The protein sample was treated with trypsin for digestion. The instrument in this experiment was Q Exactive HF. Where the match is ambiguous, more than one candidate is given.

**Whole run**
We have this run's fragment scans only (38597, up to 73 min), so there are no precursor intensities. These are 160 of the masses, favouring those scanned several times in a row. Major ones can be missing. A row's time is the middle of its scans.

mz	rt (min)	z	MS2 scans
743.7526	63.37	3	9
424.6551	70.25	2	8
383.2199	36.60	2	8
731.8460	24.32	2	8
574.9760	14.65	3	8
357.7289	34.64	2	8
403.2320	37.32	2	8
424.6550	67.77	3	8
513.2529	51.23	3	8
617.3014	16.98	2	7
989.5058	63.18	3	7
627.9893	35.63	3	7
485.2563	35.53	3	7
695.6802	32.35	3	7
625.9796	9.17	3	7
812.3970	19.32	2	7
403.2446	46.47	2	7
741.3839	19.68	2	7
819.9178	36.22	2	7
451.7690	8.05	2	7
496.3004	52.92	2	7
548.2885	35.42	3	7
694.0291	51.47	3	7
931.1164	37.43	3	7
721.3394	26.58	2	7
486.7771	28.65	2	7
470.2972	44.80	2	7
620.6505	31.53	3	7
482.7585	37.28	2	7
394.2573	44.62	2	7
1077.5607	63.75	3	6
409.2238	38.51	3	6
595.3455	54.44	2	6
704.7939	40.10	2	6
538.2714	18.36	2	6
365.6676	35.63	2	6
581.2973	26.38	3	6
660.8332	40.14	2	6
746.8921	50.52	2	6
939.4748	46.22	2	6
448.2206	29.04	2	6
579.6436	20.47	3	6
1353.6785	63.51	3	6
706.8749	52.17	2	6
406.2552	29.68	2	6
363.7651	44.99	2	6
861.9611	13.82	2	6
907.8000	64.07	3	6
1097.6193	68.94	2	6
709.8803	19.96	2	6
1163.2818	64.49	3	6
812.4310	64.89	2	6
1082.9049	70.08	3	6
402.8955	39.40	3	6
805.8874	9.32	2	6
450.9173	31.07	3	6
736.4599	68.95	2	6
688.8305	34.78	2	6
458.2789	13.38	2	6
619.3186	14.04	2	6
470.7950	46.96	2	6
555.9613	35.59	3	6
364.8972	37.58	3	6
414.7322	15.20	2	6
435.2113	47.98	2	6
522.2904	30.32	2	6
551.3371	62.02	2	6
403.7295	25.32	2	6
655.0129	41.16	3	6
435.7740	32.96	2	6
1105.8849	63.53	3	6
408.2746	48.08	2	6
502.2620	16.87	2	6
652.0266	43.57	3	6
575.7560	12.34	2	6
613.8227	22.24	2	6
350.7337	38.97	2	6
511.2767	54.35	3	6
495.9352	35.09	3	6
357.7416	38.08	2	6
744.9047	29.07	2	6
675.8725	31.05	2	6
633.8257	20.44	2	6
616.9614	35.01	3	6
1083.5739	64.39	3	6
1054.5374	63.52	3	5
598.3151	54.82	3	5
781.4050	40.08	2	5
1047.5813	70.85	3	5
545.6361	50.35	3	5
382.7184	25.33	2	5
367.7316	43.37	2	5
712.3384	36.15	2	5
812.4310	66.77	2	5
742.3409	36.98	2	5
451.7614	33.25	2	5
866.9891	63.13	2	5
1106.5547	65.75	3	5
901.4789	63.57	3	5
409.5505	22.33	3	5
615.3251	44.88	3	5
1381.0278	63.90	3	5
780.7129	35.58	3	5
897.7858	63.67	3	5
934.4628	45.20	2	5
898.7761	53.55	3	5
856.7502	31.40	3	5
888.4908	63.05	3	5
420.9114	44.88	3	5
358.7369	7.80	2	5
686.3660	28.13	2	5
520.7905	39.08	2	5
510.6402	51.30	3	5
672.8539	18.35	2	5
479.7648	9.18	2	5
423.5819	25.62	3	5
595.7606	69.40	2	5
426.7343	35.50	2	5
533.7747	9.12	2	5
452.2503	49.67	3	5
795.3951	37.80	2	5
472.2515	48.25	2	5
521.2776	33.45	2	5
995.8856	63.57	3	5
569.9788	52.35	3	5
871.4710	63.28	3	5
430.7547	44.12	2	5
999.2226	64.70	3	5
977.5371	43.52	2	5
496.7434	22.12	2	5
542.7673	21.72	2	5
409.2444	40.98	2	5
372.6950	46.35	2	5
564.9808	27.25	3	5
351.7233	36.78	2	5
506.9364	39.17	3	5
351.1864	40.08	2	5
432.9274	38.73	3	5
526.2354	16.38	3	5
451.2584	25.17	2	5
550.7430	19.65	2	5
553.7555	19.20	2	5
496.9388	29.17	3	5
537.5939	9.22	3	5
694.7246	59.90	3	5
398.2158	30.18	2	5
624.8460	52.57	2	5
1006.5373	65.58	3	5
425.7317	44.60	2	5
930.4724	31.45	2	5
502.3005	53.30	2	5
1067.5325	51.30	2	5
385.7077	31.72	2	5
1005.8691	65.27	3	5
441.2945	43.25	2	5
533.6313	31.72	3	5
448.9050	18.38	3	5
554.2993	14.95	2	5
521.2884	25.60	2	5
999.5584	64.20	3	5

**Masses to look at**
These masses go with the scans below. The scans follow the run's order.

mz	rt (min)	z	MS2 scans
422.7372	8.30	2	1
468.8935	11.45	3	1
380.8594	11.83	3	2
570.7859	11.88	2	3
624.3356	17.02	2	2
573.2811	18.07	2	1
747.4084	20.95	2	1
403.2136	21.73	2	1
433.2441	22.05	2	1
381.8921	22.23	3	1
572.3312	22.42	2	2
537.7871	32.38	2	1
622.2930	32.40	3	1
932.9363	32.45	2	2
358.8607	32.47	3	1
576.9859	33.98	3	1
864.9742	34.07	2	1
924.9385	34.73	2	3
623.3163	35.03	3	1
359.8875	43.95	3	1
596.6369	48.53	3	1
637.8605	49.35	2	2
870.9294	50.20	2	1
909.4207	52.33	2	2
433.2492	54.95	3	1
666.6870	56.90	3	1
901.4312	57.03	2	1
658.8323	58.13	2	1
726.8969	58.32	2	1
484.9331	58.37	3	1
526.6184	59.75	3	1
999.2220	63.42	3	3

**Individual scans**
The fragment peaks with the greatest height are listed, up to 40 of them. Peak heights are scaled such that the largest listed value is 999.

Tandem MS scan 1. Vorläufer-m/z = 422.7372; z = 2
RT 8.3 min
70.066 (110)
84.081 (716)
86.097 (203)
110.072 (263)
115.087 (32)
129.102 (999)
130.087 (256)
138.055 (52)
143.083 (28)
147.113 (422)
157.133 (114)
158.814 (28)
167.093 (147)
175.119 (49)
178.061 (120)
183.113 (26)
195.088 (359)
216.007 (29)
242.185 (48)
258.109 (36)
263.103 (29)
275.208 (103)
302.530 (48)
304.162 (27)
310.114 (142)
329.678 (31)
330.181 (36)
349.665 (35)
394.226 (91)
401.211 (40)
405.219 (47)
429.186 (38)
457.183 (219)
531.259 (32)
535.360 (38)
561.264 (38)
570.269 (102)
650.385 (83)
Matched peaks: 147.11 -> y1 +K, 275.21 -> y2 +K, 535.36 -> y4 +FI, 650.39 -> y5 +D, 394.23 -> y6^2 +H, 195.09 -> b2 +GH, 310.11 -> b3 +D, 457.18 -> b4 +F, 570.27 -> b5 +I, 129.10 -> y1-18, 130.09 -> y1-17, 167.09 -> a2, 429.19 -> a4, 242.19 -> internal-IK, 263.10 -> internal-DF, 84.08 -> Imm-K-17, 86.10 -> Imm-L/I, 110.07 -> Imm-H
Leading candidate: GHDFIKK (near certain, 99%)

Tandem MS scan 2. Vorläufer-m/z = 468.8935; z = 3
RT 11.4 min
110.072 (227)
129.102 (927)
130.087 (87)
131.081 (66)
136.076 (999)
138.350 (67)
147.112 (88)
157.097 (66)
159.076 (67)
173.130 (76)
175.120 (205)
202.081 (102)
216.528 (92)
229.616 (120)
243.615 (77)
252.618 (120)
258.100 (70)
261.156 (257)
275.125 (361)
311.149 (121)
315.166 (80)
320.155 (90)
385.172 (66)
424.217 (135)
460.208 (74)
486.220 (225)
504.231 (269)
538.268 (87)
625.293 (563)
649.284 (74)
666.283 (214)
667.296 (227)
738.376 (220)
Matched peaks: 147.11 -> y1 +K, 261.16 -> y2 +N, 131.08 -> y2^2, 424.22 -> y3 +Y, 538.27 -> y4 +N, 320.16 -> y5^2 +T, 738.38 -> y6 +V, 275.13 -> b2 +HH, 504.23 -> b4 +QT, 252.62 -> b4^2, 667.30 -> b5 +Y, 129.10 -> y1-18, 130.09 -> y1-17, 311.15 -> y5-18^2, 625.29 -> y10-18^2, 385.17 -> b3-18, 486.22 -> b4-18, 243.62 -> b4-18^2, 649.28 -> b5-18, 315.17 -> internal-VTN, 110.07 -> Imm-H, 136.08 -> Imm-Y
Leading candidate: HHQTYVTNYNK (near certain, 99%)

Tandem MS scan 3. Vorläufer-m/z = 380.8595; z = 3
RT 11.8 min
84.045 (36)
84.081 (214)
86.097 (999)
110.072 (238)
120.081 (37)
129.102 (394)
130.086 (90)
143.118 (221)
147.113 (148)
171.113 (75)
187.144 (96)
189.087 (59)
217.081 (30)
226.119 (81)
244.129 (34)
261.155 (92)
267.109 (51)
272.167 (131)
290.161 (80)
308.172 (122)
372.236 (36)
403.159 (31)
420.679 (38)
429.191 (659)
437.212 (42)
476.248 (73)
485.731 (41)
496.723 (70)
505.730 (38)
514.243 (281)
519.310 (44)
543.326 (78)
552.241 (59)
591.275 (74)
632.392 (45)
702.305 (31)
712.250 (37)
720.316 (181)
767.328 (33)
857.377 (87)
Matched peaks: 147.11 -> y1 +K, 261.16 -> y2 +N, 476.25 -> y4 +SQ, 591.28 -> y5 +D, 720.32 -> y6 +E, 857.38 -> y7 +H, 429.19 -> y7^2, 485.73 -> y8^2 +I, 514.24 -> y9^2 +G, 171.11 -> b2 +LG, 129.10 -> y1-18, 130.09 -> y1-17, 244.13 -> y2-17, 702.31 -> y6-18, 420.68 -> y7-17^2, 505.73 -> y9-17^2, 143.12 -> a2, 267.11 -> internal-HE, 308.17 -> internal-GIH, 437.21 -> internal-GIHE, 84.05 -> Imm-E-18, 84.08 -> Imm-K-17, 86.10 -> Imm-L/I, 110.07 -> Imm-H
Leading candidate: LGIHEDSQNK (near certain, 99%)

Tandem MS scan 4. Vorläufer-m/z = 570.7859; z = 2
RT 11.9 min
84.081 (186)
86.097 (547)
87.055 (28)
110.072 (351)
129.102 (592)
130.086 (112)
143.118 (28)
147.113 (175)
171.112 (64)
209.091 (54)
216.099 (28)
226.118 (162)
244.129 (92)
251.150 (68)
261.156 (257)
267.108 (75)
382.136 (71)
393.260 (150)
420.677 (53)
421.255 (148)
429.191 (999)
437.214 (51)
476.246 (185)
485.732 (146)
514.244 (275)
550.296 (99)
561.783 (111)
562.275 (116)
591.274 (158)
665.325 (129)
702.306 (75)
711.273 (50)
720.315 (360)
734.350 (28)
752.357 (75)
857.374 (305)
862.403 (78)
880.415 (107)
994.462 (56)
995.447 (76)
Same neutral mass as scan 3, at another charge and at about the same time. Recurring here: that scan's y2, y4, y5, y6, y7, y7^2, y8^2 and y9^2.
Matched peaks: 147.11 -> y1 +K, 261.16 -> y2 +N, 476.25 -> y4 +SQ, 591.27 -> y5 +D, 720.32 -> y6 +E, 857.37 -> y7 +H, 429.19 -> y7^2, 485.73 -> y8^2 +I, 514.24 -> y9^2 +G, 171.11 -> b2 +LG, 421.26 -> b4 +IH, 550.30 -> b5 +E, 665.33 -> b6 +D, 752.36 -> b7 +S, 880.42 -> b8 +Q, 994.46 -> b9 +N, 129.10 -> y1-18, 130.09 -> y1-17, 244.13 -> y2-17, 702.31 -> y6-18, 420.68 -> y7-17^2, 734.35 -> b7-18, 862.40 -> b8-18, 143.12 -> a2, 393.26 -> a4, 561.78 -> precursor-18^2, 562.28 -> precursor-17^2, 216.10 -> internal-SQ, 251.15 -> internal-IH, 267.11 -> internal-HE, 382.14 -> internal-HED, 437.21 -> internal-GIHE, 84.08 -> Imm-K-17, 86.10 -> Imm-L/I, 87.06 -> Imm-N, 110.07 -> Imm-H
Leading candidate: LGIHEDSQNK (near certain, 99%)

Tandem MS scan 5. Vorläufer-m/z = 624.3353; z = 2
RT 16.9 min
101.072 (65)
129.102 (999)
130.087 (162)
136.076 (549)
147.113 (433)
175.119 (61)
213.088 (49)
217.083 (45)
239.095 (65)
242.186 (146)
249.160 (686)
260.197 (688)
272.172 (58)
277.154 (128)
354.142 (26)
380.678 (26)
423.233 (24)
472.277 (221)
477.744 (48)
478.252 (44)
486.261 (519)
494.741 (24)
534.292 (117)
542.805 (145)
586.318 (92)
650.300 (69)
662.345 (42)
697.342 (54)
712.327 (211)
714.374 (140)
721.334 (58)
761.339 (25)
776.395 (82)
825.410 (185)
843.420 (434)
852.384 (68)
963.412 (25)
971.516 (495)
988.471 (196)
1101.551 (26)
Matched peaks: 147.11 -> y1 +K, 260.20 -> y2 +I, 472.28 -> y4 +PD, 586.32 -> y5 +N, 714.37 -> y6 +Q, 843.42 -> y7 +E, 971.52 -> y8 +K, 486.26 -> y8^2, 542.81 -> y9^2 +L, 277.15 -> b2 +YL, 534.29 -> b4 +KE, 662.35 -> b5 +Q, 776.40 -> b6 +N, 988.47 -> b8 +PD, 494.74 -> b8^2, 1101.55 -> b9 +I, 129.10 -> y1-18, 130.09 -> y1-17, 242.19 -> y2-18, 825.41 -> y7-18, 477.74 -> y8-17^2, 249.16 -> a2, 213.09 -> internal-PD, 101.07 -> Imm-Q, 136.08 -> Imm-Y
Leading candidate: YLKEQNPDIK (near certain, 99%)

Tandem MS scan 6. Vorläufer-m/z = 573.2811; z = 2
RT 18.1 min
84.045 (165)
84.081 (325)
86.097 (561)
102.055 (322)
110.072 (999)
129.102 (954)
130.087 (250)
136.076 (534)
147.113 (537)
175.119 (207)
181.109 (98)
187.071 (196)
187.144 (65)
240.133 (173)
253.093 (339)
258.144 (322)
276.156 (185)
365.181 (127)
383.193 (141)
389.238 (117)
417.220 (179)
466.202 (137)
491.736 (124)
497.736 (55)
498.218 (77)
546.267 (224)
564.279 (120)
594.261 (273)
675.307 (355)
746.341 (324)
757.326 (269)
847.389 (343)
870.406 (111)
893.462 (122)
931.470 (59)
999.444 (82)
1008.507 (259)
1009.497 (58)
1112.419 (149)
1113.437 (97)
Matched peaks: 147.11 -> y1 +K, 276.16 -> y2 +E, 389.24 -> y3 +L, 893.46 -> y7, 1008.51 -> y8 +D, 253.09 -> b2 +HD, 466.20 -> b4 +NV, 594.26 -> b5 +Q, 757.33 -> b6 +Y, 870.41 -> b7 +L, 999.44 -> b8 +E, 129.10 -> y1-18, 130.09 -> y1-17, 258.14 -> y2-18, 564.28 -> precursor-18^2, 84.05 -> Imm-E-18, 84.08 -> Imm-K-17, 86.10 -> Imm-L/I, 102.06 -> Imm-E, 110.07 -> Imm-H, 136.08 -> Imm-Y
Leading candidate: HDNVQYLEK (near certain, 99%)

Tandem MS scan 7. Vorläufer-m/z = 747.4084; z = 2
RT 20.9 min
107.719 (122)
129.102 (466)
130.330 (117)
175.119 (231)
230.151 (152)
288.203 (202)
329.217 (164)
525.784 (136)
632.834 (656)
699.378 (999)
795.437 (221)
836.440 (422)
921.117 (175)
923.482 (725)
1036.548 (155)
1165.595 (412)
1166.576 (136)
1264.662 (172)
Matched peaks: 175.12 -> y1 +R, 288.20 -> y2 +L, 699.38 -> y6, 836.44 -> y7 +H, 1036.55 -> y9 +LS, 1165.60 -> y10 +E, 1264.66 -> y11 +V, 632.83 -> y11^2, 230.15 -> b2 +SK[Methyl], 329.22 -> b3 +V, 795.44 -> b7
Leading candidate: SK[Methyl]VELSHPNAELR (very likely, 90%)

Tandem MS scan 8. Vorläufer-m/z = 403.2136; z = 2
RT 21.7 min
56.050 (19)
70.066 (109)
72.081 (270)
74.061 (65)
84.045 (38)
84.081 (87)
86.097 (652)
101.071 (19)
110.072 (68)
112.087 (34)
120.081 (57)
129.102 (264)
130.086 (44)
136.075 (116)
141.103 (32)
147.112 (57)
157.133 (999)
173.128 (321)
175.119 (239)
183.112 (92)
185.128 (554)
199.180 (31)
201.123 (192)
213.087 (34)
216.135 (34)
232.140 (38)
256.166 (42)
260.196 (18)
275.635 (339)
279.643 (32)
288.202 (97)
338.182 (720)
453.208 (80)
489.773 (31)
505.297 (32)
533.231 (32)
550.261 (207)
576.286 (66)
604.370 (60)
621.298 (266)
Matched peaks: 175.12 -> y1 +R, 338.18 -> y2 +Y, 453.21 -> y3 +D, 550.26 -> y4 +P, 275.64 -> y4^2, 621.30 -> y5 +A, 185.13 -> b2 +AI, 256.17 -> b3 +A, 533.23 -> y4-17, 157.13 -> a2, 213.09 -> internal-PD, 70.07 -> Imm-P, 86.10 -> Imm-L/I, 112.09 -> Imm-R-17, 136.08 -> Imm-Y
Leading candidate: AIAPDYR (very likely, 95%)

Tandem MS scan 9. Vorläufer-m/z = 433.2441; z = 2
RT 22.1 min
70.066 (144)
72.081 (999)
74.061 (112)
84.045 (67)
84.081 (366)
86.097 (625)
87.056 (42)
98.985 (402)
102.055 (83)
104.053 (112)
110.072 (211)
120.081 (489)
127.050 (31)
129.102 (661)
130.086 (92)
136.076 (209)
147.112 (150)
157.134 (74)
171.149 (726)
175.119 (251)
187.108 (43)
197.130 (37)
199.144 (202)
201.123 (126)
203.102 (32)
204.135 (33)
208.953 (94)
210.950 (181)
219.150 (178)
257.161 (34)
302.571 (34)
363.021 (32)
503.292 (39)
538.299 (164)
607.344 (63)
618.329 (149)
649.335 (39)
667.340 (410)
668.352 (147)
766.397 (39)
Matched peaks: 175.12 -> y1 +R, 538.30 -> y4 +TYV, 667.34 -> y5 +E, 199.14 -> b2 +VV, 257.16 -> y2-17, 649.34 -> y5-18, 171.15 -> a2, 72.08 -> Imm-V, 74.06 -> Imm-T, 84.05 -> Imm-E-18, 102.06 -> Imm-E, 136.08 -> Imm-Y
Leading candidate: VVETYVR (likely, 70%); or VVESYIR (long shot, 5%)
Different peptides fit this precursor.

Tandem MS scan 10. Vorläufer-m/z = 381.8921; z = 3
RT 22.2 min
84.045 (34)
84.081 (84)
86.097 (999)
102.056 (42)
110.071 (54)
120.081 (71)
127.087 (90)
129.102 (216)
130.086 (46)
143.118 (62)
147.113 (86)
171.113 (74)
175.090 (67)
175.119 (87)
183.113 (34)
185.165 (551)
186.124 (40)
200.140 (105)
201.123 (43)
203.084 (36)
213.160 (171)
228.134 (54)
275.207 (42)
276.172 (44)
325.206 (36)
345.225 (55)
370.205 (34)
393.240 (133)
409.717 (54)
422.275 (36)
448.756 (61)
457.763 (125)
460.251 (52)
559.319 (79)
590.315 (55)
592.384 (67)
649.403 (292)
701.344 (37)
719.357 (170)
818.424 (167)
Matched peaks: 147.11 -> y1 +K, 275.21 -> y2 +K, 590.32 -> y5 +EEG, 719.36 -> y6 +E, 818.42 -> y7 +V, 409.72 -> y7^2, 213.16 -> b2 +LV, 129.10 -> y1-18, 130.09 -> y1-17, 701.34 -> y6-18, 185.17 -> a2, 186.12 -> internal-GK, 84.05 -> Imm-E-18, 84.08 -> Imm-K-17, 86.10 -> Imm-L/I, 102.06 -> Imm-E
Leading candidate: LVLVEEEGKK (near certain, 99%)

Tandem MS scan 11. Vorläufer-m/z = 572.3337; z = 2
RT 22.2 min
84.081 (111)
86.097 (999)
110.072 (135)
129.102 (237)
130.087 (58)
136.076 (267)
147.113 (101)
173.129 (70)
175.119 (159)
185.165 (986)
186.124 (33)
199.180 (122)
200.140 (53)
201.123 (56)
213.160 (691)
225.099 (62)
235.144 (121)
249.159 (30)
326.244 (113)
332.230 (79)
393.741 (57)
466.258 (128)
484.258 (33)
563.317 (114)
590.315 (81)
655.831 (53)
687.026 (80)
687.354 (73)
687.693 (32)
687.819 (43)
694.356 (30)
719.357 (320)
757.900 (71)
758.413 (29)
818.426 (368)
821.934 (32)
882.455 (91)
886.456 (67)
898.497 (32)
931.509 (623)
The same neutral mass as scan 10, at another charge and at about the same time. Recurring here: scan 10's b2, y1, y5, y6 and y7.
Matched peaks: 147.11 -> y1 +K, 332.23 -> y3 +GK, 590.32 -> y5 +EE, 719.36 -> y6 +E, 818.43 -> y7 +V, 931.51 -> y8 +L, 466.26 -> y8^2, 213.16 -> b2 +LV, 326.24 -> b3 +L, 129.10 -> y1-18, 130.09 -> y1-17, 185.17 -> a2, 186.12 -> internal-GK, 84.08 -> Imm-K-17, 86.10 -> Imm-L/I
Leading candidate: LVLVEEEGKK (near certain, 99%)

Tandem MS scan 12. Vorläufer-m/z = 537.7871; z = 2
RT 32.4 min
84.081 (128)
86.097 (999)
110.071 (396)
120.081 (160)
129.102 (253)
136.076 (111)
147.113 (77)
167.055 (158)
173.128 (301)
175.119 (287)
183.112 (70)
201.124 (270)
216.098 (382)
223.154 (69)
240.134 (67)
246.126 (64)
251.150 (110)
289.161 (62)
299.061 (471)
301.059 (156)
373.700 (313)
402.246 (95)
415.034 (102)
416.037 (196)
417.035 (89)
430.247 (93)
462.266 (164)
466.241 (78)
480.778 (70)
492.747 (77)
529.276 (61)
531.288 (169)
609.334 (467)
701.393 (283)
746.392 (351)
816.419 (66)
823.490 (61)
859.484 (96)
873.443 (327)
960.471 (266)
Matched peaks: 175.12 -> y1 +R, 462.27 -> y4 +SLS, 609.33 -> y5 +F, 746.39 -> y6 +H, 373.70 -> y6^2, 859.48 -> y7 +I, 430.25 -> y7^2, 216.10 -> b2 +TN, 466.24 -> b4 +IH, 529.28 -> precursor-17^2, 173.13 -> internal-SL-28, 183.11 -> internal-SL-18, 201.12 -> internal-SL, 223.15 -> internal-IH-28, 251.15 -> internal-IH, 86.10 -> Imm-L/I, 110.07 -> Imm-H, 120.08 -> Imm-F
Leading candidate: TNIHFSLSR (near certain, 99%)

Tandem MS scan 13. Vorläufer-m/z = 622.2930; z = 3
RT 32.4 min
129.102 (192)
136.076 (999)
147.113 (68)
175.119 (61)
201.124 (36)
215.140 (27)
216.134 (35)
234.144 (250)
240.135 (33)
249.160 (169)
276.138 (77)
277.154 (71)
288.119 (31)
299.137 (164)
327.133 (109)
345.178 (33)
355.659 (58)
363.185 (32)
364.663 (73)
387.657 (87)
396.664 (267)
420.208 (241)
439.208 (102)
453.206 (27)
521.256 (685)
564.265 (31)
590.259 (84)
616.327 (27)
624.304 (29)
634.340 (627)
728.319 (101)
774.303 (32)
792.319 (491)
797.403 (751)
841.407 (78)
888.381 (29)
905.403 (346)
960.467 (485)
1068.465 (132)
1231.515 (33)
Matched peaks: 147.11 -> y1 +K, 234.14 -> y2 +S, 363.19 -> y3 +E, 420.21 -> y4 +G, 521.26 -> y5 +T, 634.34 -> y6 +I, 797.40 -> y7 +Y, 960.47 -> y8 +Y, 276.14 -> b2 +M[Oxidation]K, 590.26 -> b5 +EGQ, 792.32 -> b7 +SD, 396.66 -> b7^2, 905.40 -> b8 +I, 453.21 -> b8^2, 1068.47 -> b9 +Y, 129.10 -> y1-18, 216.13 -> y2-18, 345.18 -> y3-18, 616.33 -> y6-18, 728.32 -> b7-64, 774.30 -> b7-18, 387.66 -> b7-18^2, 841.41 -> b8-64, 888.38 -> b8-17, 215.14 -> internal-IT, 249.16 -> internal-IY-28, 277.15 -> internal-IY, 288.12 -> internal-TGE, 299.14 -> internal-YY-28, 327.13 -> internal-YY, 136.08 -> Imm-Y
Leading candidate: M[Oxidation]KEGQSDIYYITGESK (near certain, 99%)

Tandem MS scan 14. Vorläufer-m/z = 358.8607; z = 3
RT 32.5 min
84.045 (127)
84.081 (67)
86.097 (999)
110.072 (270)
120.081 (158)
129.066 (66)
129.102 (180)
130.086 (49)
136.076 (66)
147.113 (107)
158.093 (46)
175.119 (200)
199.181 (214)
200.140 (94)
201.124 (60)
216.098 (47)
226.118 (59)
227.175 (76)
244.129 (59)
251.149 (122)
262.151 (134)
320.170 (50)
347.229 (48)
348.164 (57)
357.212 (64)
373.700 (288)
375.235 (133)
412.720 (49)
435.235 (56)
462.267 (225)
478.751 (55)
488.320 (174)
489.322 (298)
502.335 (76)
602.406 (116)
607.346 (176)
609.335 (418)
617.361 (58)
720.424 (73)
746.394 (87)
Same neutral mass as scan 12, in a different charge state and at about the same time. The peaks in common include scan 12's b2, y1, y4, y5, y6 and y6^2.
Matched peaks: 175.12 -> y1 +R, 262.15 -> y2 +S, 375.24 -> y3 +L, 462.27 -> y4 +S, 609.34 -> y5 +F, 746.39 -> y6 +H, 373.70 -> y6^2, 216.10 -> b2 +TN, 158.09 -> y1-17, 478.75 -> y8-17^2, 201.12 -> internal-SL, 251.15 -> internal-IH, 86.10 -> Imm-L/I, 110.07 -> Imm-H, 120.08 -> Imm-F
Leading candidate: TNIHFSLSR (near certain, 99%)

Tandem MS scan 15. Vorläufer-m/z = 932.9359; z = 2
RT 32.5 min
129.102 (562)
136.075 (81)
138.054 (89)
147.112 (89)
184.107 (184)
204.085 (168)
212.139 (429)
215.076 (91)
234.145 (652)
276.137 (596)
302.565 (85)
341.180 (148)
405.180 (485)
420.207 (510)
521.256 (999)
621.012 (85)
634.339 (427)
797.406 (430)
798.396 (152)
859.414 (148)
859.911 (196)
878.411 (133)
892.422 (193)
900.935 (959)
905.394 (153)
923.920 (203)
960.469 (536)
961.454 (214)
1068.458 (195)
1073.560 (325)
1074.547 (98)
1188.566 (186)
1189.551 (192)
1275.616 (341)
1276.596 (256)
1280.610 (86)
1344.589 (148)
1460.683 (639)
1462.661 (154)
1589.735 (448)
The same neutral mass as scan 13, at another charge and at about the same time. Shared peaks include scan 13's b9, y1, y2, y4, y5, y6, y7 and y8.
Matched peaks: 147.11 -> y1 +K, 234.15 -> y2 +S, 420.21 -> y4 +GE, 521.26 -> y5 +T, 634.34 -> y6 +I, 797.41 -> y7 +Y, 960.47 -> y8 +Y, 1073.56 -> y9 +I, 1188.57 -> y10 +D, 1275.62 -> y11 +S, 1460.68 -> y13 +GQ, 1589.74 -> y14 +E, 859.41 -> y15^2 +K, 276.14 -> b2 +M[Oxidation]K, 405.18 -> b3 +E, 905.39 -> b8, 1068.46 -> b9 +Y, 1344.59 -> b11 +YI, 129.10 -> y1-18, 212.14 -> b2-64, 341.18 -> b3-64, 1280.61 -> b11-64, 900.94 -> precursor-64^2, 923.92 -> precursor-18^2, 136.08 -> Imm-Y, 859.91 -> y15^2 iso1
Leading candidate: M[Oxidation]KEGQSDIYYITGESK (near certain, 99%)

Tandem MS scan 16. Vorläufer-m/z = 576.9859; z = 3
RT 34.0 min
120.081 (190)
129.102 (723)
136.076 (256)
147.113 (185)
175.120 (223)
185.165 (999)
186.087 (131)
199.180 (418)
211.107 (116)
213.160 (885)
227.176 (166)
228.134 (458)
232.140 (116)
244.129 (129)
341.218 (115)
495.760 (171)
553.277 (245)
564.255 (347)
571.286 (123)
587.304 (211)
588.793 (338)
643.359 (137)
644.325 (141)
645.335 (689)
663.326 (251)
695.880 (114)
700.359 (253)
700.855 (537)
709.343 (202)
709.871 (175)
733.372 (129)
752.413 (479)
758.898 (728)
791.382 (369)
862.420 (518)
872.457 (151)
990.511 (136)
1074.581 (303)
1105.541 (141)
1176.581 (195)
Matched peaks: 175.12 -> y1 +R, 564.26 -> y4 +C[Carbamidomethyl]TQ, 663.33 -> y5 +V, 791.38 -> y6 +Q, 862.42 -> y7 +A, 990.51 -> y8 +K, 495.76 -> y8^2, 1105.54 -> y9 +D, 553.28 -> y9^2, 1176.58 -> y10 +A, 588.79 -> y10^2, 645.34 -> y11^2 +L, 758.90 -> y13^2 +VQ, 213.16 -> b2 +LV, 700.36 -> y12-18^2, 700.86 -> y12-17^2, 185.17 -> a2, 228.13 -> internal-VQ, 244.13 -> internal-DK, 341.22 -> internal-VQL
Leading candidate: LVVQLADKAQVC[Carbamidomethyl]TQR (near certain, 99%)

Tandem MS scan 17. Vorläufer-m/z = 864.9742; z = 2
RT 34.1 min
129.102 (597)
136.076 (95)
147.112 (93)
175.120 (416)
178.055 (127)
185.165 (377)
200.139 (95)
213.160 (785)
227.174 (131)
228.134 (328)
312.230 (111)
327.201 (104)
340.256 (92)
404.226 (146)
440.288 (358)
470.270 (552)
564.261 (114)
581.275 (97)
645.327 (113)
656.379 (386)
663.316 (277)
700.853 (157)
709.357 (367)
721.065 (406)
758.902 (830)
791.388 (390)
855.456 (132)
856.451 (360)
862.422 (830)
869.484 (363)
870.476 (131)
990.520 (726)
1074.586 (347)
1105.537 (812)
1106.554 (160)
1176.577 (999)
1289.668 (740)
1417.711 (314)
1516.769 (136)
The same neutral mass as scan 16, at another charge and at about the same time. Recurring here: scan 16's y5, y6, y7, y8, y9, y10, y11^2 and y13^2.
Matched peaks: 175.12 -> y1 +R, 404.23 -> y3 +TQ, 564.26 -> y4 +C[Carbamidomethyl], 663.32 -> y5 +V, 791.39 -> y6 +Q, 862.42 -> y7 +A, 990.52 -> y8 +K, 1105.54 -> y9 +D, 1176.58 -> y10 +A, 1289.67 -> y11 +L, 645.33 -> y11^2, 1417.71 -> y12 +Q, 709.36 -> y12^2, 1516.77 -> y13 +V, 758.90 -> y13^2, 213.16 -> b2 +LV, 312.23 -> b3 +V, 440.29 -> b4 +Q, 700.85 -> y12-17^2, 185.17 -> a2, 856.45 -> precursor-17^2, 200.14 -> internal-KA, 228.13 -> internal-VQ, 327.20 -> internal-VVQ
Leading candidate: LVVQLADKAQVC[Carbamidomethyl]TQR (near certain, 99%)

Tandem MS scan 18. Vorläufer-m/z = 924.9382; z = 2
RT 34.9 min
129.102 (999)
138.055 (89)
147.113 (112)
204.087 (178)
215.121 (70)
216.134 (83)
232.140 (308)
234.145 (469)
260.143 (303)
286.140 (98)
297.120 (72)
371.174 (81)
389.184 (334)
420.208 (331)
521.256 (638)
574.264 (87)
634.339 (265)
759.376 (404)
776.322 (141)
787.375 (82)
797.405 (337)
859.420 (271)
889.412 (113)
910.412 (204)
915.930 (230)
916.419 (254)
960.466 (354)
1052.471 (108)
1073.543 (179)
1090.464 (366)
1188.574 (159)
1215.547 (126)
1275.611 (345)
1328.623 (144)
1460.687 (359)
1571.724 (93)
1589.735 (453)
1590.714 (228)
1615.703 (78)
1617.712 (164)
Against scan 13, this peptide measures about 16.00 Da lighter. Shared peaks include that scan's y1, y2, y4, y5, y6, y7 and y8. Shifted by that mass: scan 13's b2 to 260.14, b5 to 574.26, b7 to 776.32, b8 to 889.41, b9 to 1052.47.
Matched peaks: 147.11 -> y1 +K, 234.15 -> y2 +S, 420.21 -> y4 +GE, 521.26 -> y5 +T, 634.34 -> y6 +I, 797.41 -> y7 +Y, 960.47 -> y8 +Y, 1073.54 -> y9 +I, 1188.57 -> y10 +D, 1275.61 -> y11 +S, 1460.69 -> y13 +GQ, 1589.74 -> y14 +E, 859.42 -> y15^2 +K, 260.14 -> b2 +MK, 389.18 -> b3 +E, 574.26 -> b5 +GQ, 776.32 -> b7 +SD, 889.41 -> b8 +I, 1052.47 -> b9 +Y, 1215.55 -> b10 +Y, 1328.62 -> b11 +I, 129.10 -> y1-18, 216.13 -> y2-18, 1571.72 -> y14-18, 371.17 -> b3-18, 915.93 -> precursor-18^2, 916.42 -> precursor-17^2
Leading candidate: MKEGQSDIYYITGESK (near certain, 99%)

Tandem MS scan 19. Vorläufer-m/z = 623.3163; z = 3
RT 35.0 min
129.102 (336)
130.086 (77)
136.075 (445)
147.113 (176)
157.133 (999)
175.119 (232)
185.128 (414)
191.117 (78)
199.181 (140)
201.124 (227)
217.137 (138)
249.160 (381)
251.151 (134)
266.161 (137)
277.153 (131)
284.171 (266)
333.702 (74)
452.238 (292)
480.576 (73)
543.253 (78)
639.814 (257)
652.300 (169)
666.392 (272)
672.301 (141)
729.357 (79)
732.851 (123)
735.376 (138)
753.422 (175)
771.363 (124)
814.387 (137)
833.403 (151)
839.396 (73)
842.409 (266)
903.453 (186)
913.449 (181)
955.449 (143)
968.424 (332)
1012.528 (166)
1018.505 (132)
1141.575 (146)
Matched peaks: 147.11 -> y1 +K, 284.17 -> y2 +H, 666.39 -> y6, 333.70 -> y6^2, 753.42 -> y7 +S, 913.45 -> y8 +C[Carbamidomethyl], 1012.53 -> y9 +V, 1141.58 -> y10 +E, 639.81 -> y11^2 +H, 842.41 -> y14^2 +EYL, 185.13 -> b2 +AL, 129.10 -> y1-18, 130.09 -> y1-17, 266.16 -> y2-18, 833.40 -> y14-18^2, 157.13 -> a2, 249.16 -> internal-YL-28, 251.15 -> internal-LH, 277.15 -> internal-YL, 543.25 -> internal-EYLH, 136.08 -> Imm-Y
Leading candidate: ALEYLHEVC[Carbamidomethyl]SPSVVHK (near certain, 99%)

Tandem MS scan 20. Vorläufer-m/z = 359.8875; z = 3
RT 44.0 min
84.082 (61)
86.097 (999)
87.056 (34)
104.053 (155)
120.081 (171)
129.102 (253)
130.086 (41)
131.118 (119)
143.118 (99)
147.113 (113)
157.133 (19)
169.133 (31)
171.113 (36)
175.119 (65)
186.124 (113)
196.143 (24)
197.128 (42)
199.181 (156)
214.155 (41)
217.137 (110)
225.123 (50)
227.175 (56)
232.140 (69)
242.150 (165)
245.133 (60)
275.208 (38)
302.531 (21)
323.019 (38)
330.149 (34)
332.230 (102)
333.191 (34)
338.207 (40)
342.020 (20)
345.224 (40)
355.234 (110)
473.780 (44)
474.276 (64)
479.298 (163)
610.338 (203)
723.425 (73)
Matched peaks: 147.11 -> y1 +K, 275.21 -> y2 +K, 332.23 -> y3 +G, 479.30 -> y4 +F, 610.34 -> y5 +M, 723.43 -> y6 +I, 242.15 -> b2 +LQ, 355.23 -> b3 +L, 129.10 -> y1-18, 130.09 -> y1-17, 474.28 -> y8-17^2, 225.12 -> b2-17, 338.21 -> b3-17, 214.16 -> a2, 186.12 -> internal-GK, 199.18 -> internal-LI-28, 217.14 -> internal-IM-28, 227.18 -> internal-LI, 245.13 -> internal-IM, 333.19 -> internal-FGK, 84.08 -> Imm-K-17, 86.10 -> Imm-L/I, 104.05 -> Imm-M, 120.08 -> Imm-F
Leading candidate: LQLIMFGKK (near certain, 99%)

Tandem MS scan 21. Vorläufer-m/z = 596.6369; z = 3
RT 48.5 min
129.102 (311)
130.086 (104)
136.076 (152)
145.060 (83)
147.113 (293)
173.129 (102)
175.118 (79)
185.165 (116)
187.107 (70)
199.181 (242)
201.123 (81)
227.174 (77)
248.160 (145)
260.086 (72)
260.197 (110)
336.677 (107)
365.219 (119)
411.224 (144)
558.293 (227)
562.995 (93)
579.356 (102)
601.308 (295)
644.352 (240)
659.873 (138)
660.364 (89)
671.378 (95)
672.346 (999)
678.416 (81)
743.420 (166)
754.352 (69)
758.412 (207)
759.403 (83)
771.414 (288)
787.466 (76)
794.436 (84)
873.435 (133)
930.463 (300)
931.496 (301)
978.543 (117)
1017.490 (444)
Matched peaks: 147.11 -> y1 +K, 248.16 -> y2 +T, 411.22 -> y3 +Y, 558.29 -> y4 +F, 671.38 -> y5 +L, 758.41 -> y6 +S, 873.44 -> y7 +D, 930.46 -> y8 +G, 1017.49 -> y9 +S, 601.31 -> b5, 672.35 -> b6 +A, 336.68 -> b6^2, 771.41 -> b7 +V, 129.10 -> y1-18, 130.09 -> y1-17, 644.35 -> a6, 743.42 -> a7, 145.06 -> internal-SG, 173.13 -> internal-SL-28, 187.11 -> internal-VS, 201.12 -> internal-SL, 260.09 -> internal-SGD, 136.08 -> Imm-Y
Leading candidate: ERPAFAVSGDSLFYTK (near certain, 99%)

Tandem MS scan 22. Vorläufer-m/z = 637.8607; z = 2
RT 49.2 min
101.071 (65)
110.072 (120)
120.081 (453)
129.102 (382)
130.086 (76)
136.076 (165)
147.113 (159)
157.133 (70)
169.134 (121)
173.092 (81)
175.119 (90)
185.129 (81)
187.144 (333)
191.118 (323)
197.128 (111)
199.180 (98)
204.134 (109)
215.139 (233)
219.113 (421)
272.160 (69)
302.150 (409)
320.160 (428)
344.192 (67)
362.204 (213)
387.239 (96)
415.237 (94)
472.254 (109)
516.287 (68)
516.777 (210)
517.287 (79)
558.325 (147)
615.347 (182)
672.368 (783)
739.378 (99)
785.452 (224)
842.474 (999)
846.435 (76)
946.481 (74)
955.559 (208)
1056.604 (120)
Matched peaks: 147.11 -> y1 +K, 204.13 -> y2 +G, 362.20 -> y4 +GT, 558.33 -> y6 +PV, 615.35 -> y7 +G, 672.37 -> y8 +G, 785.45 -> y9 +I, 842.47 -> y10 +G, 955.56 -> y11 +I, 1056.60 -> y12 +T, 219.11 -> b2 +AF, 320.16 -> b3 +T, 129.10 -> y1-18, 130.09 -> y1-17, 344.19 -> y4-18, 302.15 -> b3-18, 415.24 -> b4-18, 472.25 -> b5-18, 191.12 -> a2, 169.13 -> internal-PV-28, 187.14 -> internal-TI-28, 197.13 -> internal-PV, 215.14 -> internal-TI, 272.16 -> internal-TIG, 120.08 -> Imm-F
Leading candidate: AFTIGIGGPVGTGK (near certain, 99%)

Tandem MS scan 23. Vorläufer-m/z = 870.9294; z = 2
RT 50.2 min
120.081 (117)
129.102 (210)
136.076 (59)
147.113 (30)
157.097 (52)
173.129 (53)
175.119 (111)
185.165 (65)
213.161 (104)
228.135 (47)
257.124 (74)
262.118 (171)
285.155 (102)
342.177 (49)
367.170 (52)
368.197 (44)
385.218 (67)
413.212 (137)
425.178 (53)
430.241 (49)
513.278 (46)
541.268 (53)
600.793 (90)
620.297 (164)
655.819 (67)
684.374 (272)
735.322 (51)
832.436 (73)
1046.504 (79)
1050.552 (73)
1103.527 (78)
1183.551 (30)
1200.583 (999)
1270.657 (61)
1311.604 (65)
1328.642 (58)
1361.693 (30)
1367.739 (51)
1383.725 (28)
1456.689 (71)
Matched peaks: 175.12 -> y1 +R, 620.30 -> y4 +WMQ, 735.32 -> y5 +D, 1046.50 -> y8 +PTL, 1103.53 -> y9 +G, 1200.58 -> y10 +P, 600.79 -> y10^2, 1328.64 -> y11 +Q, 1456.69 -> y13 +GA, 157.10 -> b2 +GV, 285.16 -> b3 +Q, 342.18 -> b4 +G, 413.21 -> b5 +A, 541.27 -> b6 +Q, 1183.55 -> y10-17, 1311.60 -> y11-17, 655.82 -> y11-18^2, 129.10 -> a2, 385.22 -> a5, 513.28 -> a6, 228.14 -> internal-VQ, 257.12 -> internal-QGA
Leading candidate: GVQGAQPGPTLDWMQR (near certain, 99%)

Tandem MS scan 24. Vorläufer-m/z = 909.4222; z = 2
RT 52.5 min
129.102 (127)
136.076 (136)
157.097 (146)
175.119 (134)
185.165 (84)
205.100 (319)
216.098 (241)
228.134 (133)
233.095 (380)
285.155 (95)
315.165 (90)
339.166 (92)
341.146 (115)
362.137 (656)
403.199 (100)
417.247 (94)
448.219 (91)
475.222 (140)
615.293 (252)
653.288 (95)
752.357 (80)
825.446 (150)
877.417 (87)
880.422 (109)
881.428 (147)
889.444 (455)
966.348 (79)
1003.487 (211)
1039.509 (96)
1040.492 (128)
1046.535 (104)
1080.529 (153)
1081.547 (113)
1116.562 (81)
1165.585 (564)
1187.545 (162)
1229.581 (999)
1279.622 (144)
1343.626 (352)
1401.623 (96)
Matched peaks: 175.12 -> y1 +R, 417.25 -> y3 +EL, 889.44 -> y7, 1003.49 -> y8 +N, 1229.58 -> y10 +PE, 615.29 -> y10^2, 1343.63 -> y11 +N, 233.10 -> b2 +TM, 362.14 -> b3 +E, 475.22 -> b4 +I, 825.45 -> y7-64, 1165.59 -> y10-64, 1279.62 -> y11-64, 205.10 -> a2, 228.13 -> internal-IN, 341.15 -> internal-NPE
Leading candidate: TMEINPENPIM[Oxidation]DELR (near certain, 99%)

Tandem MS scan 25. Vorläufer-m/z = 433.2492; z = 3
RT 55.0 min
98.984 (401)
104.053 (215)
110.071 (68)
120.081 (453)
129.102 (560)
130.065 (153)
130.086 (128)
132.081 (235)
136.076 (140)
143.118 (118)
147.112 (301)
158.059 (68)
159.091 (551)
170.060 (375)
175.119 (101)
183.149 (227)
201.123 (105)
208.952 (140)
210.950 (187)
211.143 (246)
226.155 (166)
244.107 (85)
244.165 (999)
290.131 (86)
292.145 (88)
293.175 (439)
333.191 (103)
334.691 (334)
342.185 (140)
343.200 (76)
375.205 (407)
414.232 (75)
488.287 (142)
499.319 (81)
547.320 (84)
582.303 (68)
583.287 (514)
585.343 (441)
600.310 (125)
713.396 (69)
Matched peaks: 147.11 -> y1 +K, 244.17 -> y2 +P, 375.21 -> y3 +M, 488.29 -> y4 +I, 585.34 -> y5 +P, 293.18 -> y5^2, 244.11 -> b2 +WG, 600.31 -> b5 +IKD, 713.40 -> b6 +I, 129.10 -> y1-18, 130.09 -> y1-17, 226.16 -> y2-18, 547.32 -> y10-18^2, 582.30 -> b5-18, 583.29 -> b5-17, 292.15 -> b5-17^2, 183.15 -> internal-IP-28, 211.14 -> internal-IP, 342.19 -> internal-PIM, 414.23 -> internal-GIKD, 104.05 -> Imm-M, 159.09 -> Imm-W
Leading candidate: WGIKDIPIMPK (near certain, 99%)

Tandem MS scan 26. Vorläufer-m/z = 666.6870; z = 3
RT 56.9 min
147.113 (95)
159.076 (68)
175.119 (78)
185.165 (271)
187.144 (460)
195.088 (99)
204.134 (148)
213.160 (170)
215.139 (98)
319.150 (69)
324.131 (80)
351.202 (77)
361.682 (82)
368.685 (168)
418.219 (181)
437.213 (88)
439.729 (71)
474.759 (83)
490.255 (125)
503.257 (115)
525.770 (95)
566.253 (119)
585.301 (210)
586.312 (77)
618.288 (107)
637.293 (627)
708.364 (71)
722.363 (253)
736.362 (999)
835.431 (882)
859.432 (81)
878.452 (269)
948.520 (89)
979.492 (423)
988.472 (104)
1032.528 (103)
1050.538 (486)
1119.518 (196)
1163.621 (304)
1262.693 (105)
Matched peaks: 147.11 -> y1 +K, 204.13 -> y2 +G, 351.20 -> y3 +F, 585.30 -> y5 +SF, 722.36 -> y6 +H, 361.68 -> y6^2, 878.45 -> y8 +GV, 439.73 -> y8^2, 979.49 -> y9 +T, 490.26 -> y9^2, 1050.54 -> y10 +A, 525.77 -> y10^2, 1163.62 -> y11 +I, 1262.69 -> y12 +V, 195.09 -> b2 +HG, 324.13 -> b3 +E, 437.21 -> b4 +I, 566.25 -> b5 +E, 637.29 -> b6 +A, 319.15 -> b6^2, 736.36 -> b7 +V, 368.69 -> b7^2, 835.43 -> b8 +V, 418.22 -> b8^2, 948.52 -> b9 +I, 474.76 -> b9^2, 1032.53 -> y10-18, 708.36 -> a7, 159.08 -> internal-TG, 185.17 -> internal-VI-28, 213.16 -> internal-VI
Leading candidate: HGEIEAVVIATGVHSFFGK (near certain, 99%)

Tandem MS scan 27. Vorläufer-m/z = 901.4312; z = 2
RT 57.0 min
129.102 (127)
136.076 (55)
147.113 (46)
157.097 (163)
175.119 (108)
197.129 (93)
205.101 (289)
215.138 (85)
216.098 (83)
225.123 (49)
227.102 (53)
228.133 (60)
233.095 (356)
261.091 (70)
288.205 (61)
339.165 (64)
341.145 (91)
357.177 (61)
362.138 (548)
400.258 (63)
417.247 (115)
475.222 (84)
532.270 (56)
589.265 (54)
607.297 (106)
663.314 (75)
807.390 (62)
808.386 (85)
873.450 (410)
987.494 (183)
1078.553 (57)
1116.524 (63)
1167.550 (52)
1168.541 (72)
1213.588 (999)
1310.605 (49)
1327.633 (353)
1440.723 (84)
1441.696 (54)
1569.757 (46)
Relative to scan 24, the neutral mass is about 15.98 Da lighter. Shared peaks include scan 24's b2, b3, b4, y1 and y3. Moved by the same mass, divided by the ion's charge: scan 24's y7 to 873.45, y8 to 987.49, y10 to 1213.59, y10^2 to 607.30, y11 to 1327.63.
Matched peaks: 175.12 -> y1 +R, 288.21 -> y2 +L, 417.25 -> y3 +E, 532.27 -> y4 +D, 663.31 -> y5 +M, 873.45 -> y7 +PI, 987.49 -> y8 +N, 1213.59 -> y10 +PE, 607.30 -> y10^2, 1327.63 -> y11 +N, 1440.72 -> y12 +I, 1569.76 -> y13 +E, 233.10 -> b2 +TM, 362.14 -> b3 +E, 475.22 -> b4 +I, 589.27 -> b5 +N, 1310.61 -> y11-17, 205.10 -> a2, 227.10 -> internal-PE, 228.13 -> internal-IN, 261.09 -> internal-ME, 339.17 -> internal-EIN-18, 341.15 -> internal-NPE, 357.18 -> internal-EIN
Leading candidate: TMEINPENPIMDELR (near certain, 99%)

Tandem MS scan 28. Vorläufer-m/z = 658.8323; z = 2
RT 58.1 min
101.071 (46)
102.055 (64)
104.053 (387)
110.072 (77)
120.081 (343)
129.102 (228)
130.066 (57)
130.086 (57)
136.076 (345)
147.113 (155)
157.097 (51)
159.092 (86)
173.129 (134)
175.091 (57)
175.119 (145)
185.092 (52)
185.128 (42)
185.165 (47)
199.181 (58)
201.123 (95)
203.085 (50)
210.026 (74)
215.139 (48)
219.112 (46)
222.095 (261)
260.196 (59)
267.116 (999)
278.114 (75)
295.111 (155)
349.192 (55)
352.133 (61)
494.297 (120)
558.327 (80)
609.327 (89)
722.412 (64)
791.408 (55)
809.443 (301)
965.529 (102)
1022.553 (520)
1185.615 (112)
Matched peaks: 147.11 -> y1 +K, 260.20 -> y2 +L, 494.30 -> y4 +SF, 609.33 -> y5 +D, 722.41 -> y6 +L, 809.44 -> y7 +S, 965.53 -> y9 +GV, 1022.55 -> y10 +G, 1185.62 -> y11 +Y, 295.11 -> b2 +MY, 352.13 -> b3 +G, 129.10 -> y1-18, 130.09 -> y1-17, 267.12 -> a2, 157.10 -> internal-GV, 173.13 -> internal-SL-28, 201.12 -> internal-SL, 278.11 -> internal-YGG, 104.05 -> Imm-M, 120.08 -> Imm-F, 136.08 -> Imm-Y
Leading candidate: MYGGVSLDSFLK (near certain, 99%)

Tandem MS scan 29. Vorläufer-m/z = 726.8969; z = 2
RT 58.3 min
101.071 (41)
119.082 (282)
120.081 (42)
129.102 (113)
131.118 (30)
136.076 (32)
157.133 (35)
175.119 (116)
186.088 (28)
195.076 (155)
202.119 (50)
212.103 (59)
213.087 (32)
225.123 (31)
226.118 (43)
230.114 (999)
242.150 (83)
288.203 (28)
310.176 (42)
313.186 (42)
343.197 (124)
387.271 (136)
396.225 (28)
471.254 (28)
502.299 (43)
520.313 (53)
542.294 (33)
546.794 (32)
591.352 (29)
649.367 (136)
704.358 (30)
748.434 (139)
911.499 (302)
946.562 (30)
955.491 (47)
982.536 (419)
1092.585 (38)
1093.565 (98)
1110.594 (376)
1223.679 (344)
Matched peaks: 175.12 -> y1 +R, 288.20 -> y2 +I, 387.27 -> y3 +V, 502.30 -> y4 +D, 649.37 -> y5 +F, 748.43 -> y6 +V, 911.50 -> y7 +Y, 982.54 -> y8 +A, 1110.59 -> y9 +Q, 1223.68 -> y10 +I, 230.11 -> b2 +TQ, 343.20 -> b3 +I, 471.25 -> b4 +Q, 542.29 -> b5 +A, 1092.59 -> y9-18, 1093.57 -> y9-17, 546.79 -> y9-18^2, 212.10 -> b2-18, 213.09 -> b2-17, 202.12 -> a2, 242.15 -> internal-QI, 313.19 -> internal-IQA, 101.07 -> Imm-Q, 120.08 -> Imm-F, 136.08 -> Imm-Y
Leading candidate: TQIQAYVFDVIR (near certain, 99%)

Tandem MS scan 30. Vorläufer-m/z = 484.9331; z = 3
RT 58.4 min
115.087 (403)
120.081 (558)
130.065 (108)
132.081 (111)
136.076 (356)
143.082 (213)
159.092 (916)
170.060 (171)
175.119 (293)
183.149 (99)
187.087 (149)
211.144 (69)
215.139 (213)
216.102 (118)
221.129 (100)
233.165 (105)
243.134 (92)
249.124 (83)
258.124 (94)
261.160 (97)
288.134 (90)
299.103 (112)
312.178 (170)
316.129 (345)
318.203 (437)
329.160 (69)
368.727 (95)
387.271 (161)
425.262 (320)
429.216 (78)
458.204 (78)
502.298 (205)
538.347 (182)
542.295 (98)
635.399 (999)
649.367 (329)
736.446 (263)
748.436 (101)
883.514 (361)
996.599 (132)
The same neutral mass as scan 29, in a different charge state and at about the same time. The peaks in common include that scan's b5, y1, y3, y4, y5 and y6.
Matched peaks: 175.12 -> y1 +R, 387.27 -> y3 +VI, 502.30 -> y4 +D, 649.37 -> y5 +F, 748.44 -> y6 +V, 542.30 -> b5, 120.08 -> Imm-F, 136.08 -> Imm-Y
Leading candidate: TQIQAYVFDVIR (very likely, 95%); or TIQQAYVFDVIR (long shot, 5%)
The order of two neighbouring residues is in doubt.

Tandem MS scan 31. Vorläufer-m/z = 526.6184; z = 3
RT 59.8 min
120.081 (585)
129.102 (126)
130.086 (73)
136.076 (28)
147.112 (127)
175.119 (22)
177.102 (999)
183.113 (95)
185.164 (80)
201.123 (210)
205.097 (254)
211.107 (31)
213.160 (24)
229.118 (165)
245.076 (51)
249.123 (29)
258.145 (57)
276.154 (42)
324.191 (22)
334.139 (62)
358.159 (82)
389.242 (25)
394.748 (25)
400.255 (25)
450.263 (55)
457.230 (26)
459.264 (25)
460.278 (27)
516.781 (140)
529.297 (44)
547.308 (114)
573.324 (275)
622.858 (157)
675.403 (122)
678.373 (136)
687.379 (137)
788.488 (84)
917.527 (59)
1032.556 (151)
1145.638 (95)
Matched peaks: 147.11 -> y1 +K, 276.15 -> y2 +E, 389.24 -> y3 +L, 460.28 -> y4 +A, 547.31 -> y5 +S, 675.40 -> y6 +K, 788.49 -> y7 +I, 394.75 -> y7^2, 917.53 -> y8 +E, 459.26 -> y8^2, 1032.56 -> y9 +D, 516.78 -> y9^2, 1145.64 -> y10 +I, 573.32 -> y10^2, 622.86 -> y11^2 +V, 687.38 -> y12^2 +E, 205.10 -> b2 +GF, 334.14 -> b3 +E, 129.10 -> y1-18, 130.09 -> y1-17, 258.15 -> y2-18, 529.30 -> y5-18, 450.26 -> y8-18^2, 678.37 -> y12-18^2, 177.10 -> a2, 185.16 -> internal-VI-28, 201.12 -> internal-EV-28, 211.11 -> internal-EV-18, 213.16 -> internal-VI, 229.12 -> internal-EV, 245.08 -> internal-DE, 358.16 -> internal-IDE, 400.26 -> internal-IKSA, 457.23 -> internal-EVID, 120.08 -> Imm-F
Leading candidate: GFEVIDEIKSALEK (toss-up, 50%); or GFEVLDEIKSALEK (toss-up, 50%)
These differ only by I and L, which have the same mass.

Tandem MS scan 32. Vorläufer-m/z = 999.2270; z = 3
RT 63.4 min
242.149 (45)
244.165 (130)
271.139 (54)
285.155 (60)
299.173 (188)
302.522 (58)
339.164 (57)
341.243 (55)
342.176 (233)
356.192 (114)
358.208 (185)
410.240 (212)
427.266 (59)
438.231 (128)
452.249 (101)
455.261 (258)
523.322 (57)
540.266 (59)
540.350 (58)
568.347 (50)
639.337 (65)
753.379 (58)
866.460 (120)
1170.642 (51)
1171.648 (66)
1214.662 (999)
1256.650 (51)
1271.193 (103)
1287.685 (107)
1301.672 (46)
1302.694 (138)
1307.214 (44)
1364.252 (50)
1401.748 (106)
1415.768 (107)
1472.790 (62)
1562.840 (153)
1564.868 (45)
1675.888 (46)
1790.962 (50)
Matched peaks: 244.17 -> y2 +PK, 358.21 -> y3 +N, 1287.69 -> y11, 1415.77 -> y12 +K, 1562.84 -> y13 +F, 1214.66 -> y21^2, 1271.19 -> y22^2 +I, 455.26 -> b5, 568.35 -> b6 +I, 438.23 -> b5-17, 1302.69 -> b13-18, 427.27 -> a5, 540.35 -> a6, 242.15 -> internal-IQ, 271.14 -> internal-GVN, 285.16 -> internal-VNA, 299.17 -> internal-NAI, 342.18 -> internal-GVNA, 540.27 -> internal-PAIEE, 639.34 -> internal-PAIEEV
Leading candidate: IGVNAIPAIEEVNIFKDDVVIQFLNPK (very likely, 90%)

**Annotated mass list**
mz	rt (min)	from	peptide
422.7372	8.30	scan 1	GHDFIKK
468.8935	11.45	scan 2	HHQTYVTNYNK
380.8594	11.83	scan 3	LGIHEDSQNK
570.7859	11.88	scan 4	LGIHEDSQNK
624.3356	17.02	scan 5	YLKEQNPDIK
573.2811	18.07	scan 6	HDNVQYLEK
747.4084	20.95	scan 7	SK[Methyl]VELSHPNAELR
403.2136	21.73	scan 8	AIAPDYR
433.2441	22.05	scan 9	VVETYVR (uncertain)
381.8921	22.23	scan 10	LVLVEEEGKK
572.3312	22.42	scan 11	LVLVEEEGKK
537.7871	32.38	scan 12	TNIHFSLSR
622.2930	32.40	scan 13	M[Oxidation]KEGQSDIYYITGESK
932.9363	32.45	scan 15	M[Oxidation]KEGQSDIYYITGESK
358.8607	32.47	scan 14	TNIHFSLSR
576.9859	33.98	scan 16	LVVQLADKAQVC[Carbamidomethyl]TQR
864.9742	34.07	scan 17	LVVQLADKAQVC[Carbamidomethyl]TQR
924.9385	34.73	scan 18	MKEGQSDIYYITGESK
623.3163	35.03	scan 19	ALEYLHEVC[Carbamidomethyl]SPSVVHK
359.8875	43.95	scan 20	LQLIMFGKK
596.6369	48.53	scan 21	ERPAFAVSGDSLFYTK
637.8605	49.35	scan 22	AFTIGIGGPVGTGK
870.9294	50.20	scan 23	GVQGAQPGPTLDWMQR
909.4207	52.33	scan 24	TMEINPENPIM[Oxidation]DELR
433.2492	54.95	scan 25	WGIKDIPIMPK
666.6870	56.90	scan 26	HGEIEAVVIATGVHSFFGK
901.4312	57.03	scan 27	TMEINPENPIMDELR
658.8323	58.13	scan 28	MYGGVSLDSFLK
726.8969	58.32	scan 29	TQIQAYVFDVIR
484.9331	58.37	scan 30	TQIQAYVFDVIR
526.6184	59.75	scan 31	GFEVIDEIKSALEK (I or L uncertain)
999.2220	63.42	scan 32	IGVNAIPAIEEVNIFKDDVVIQFLNPK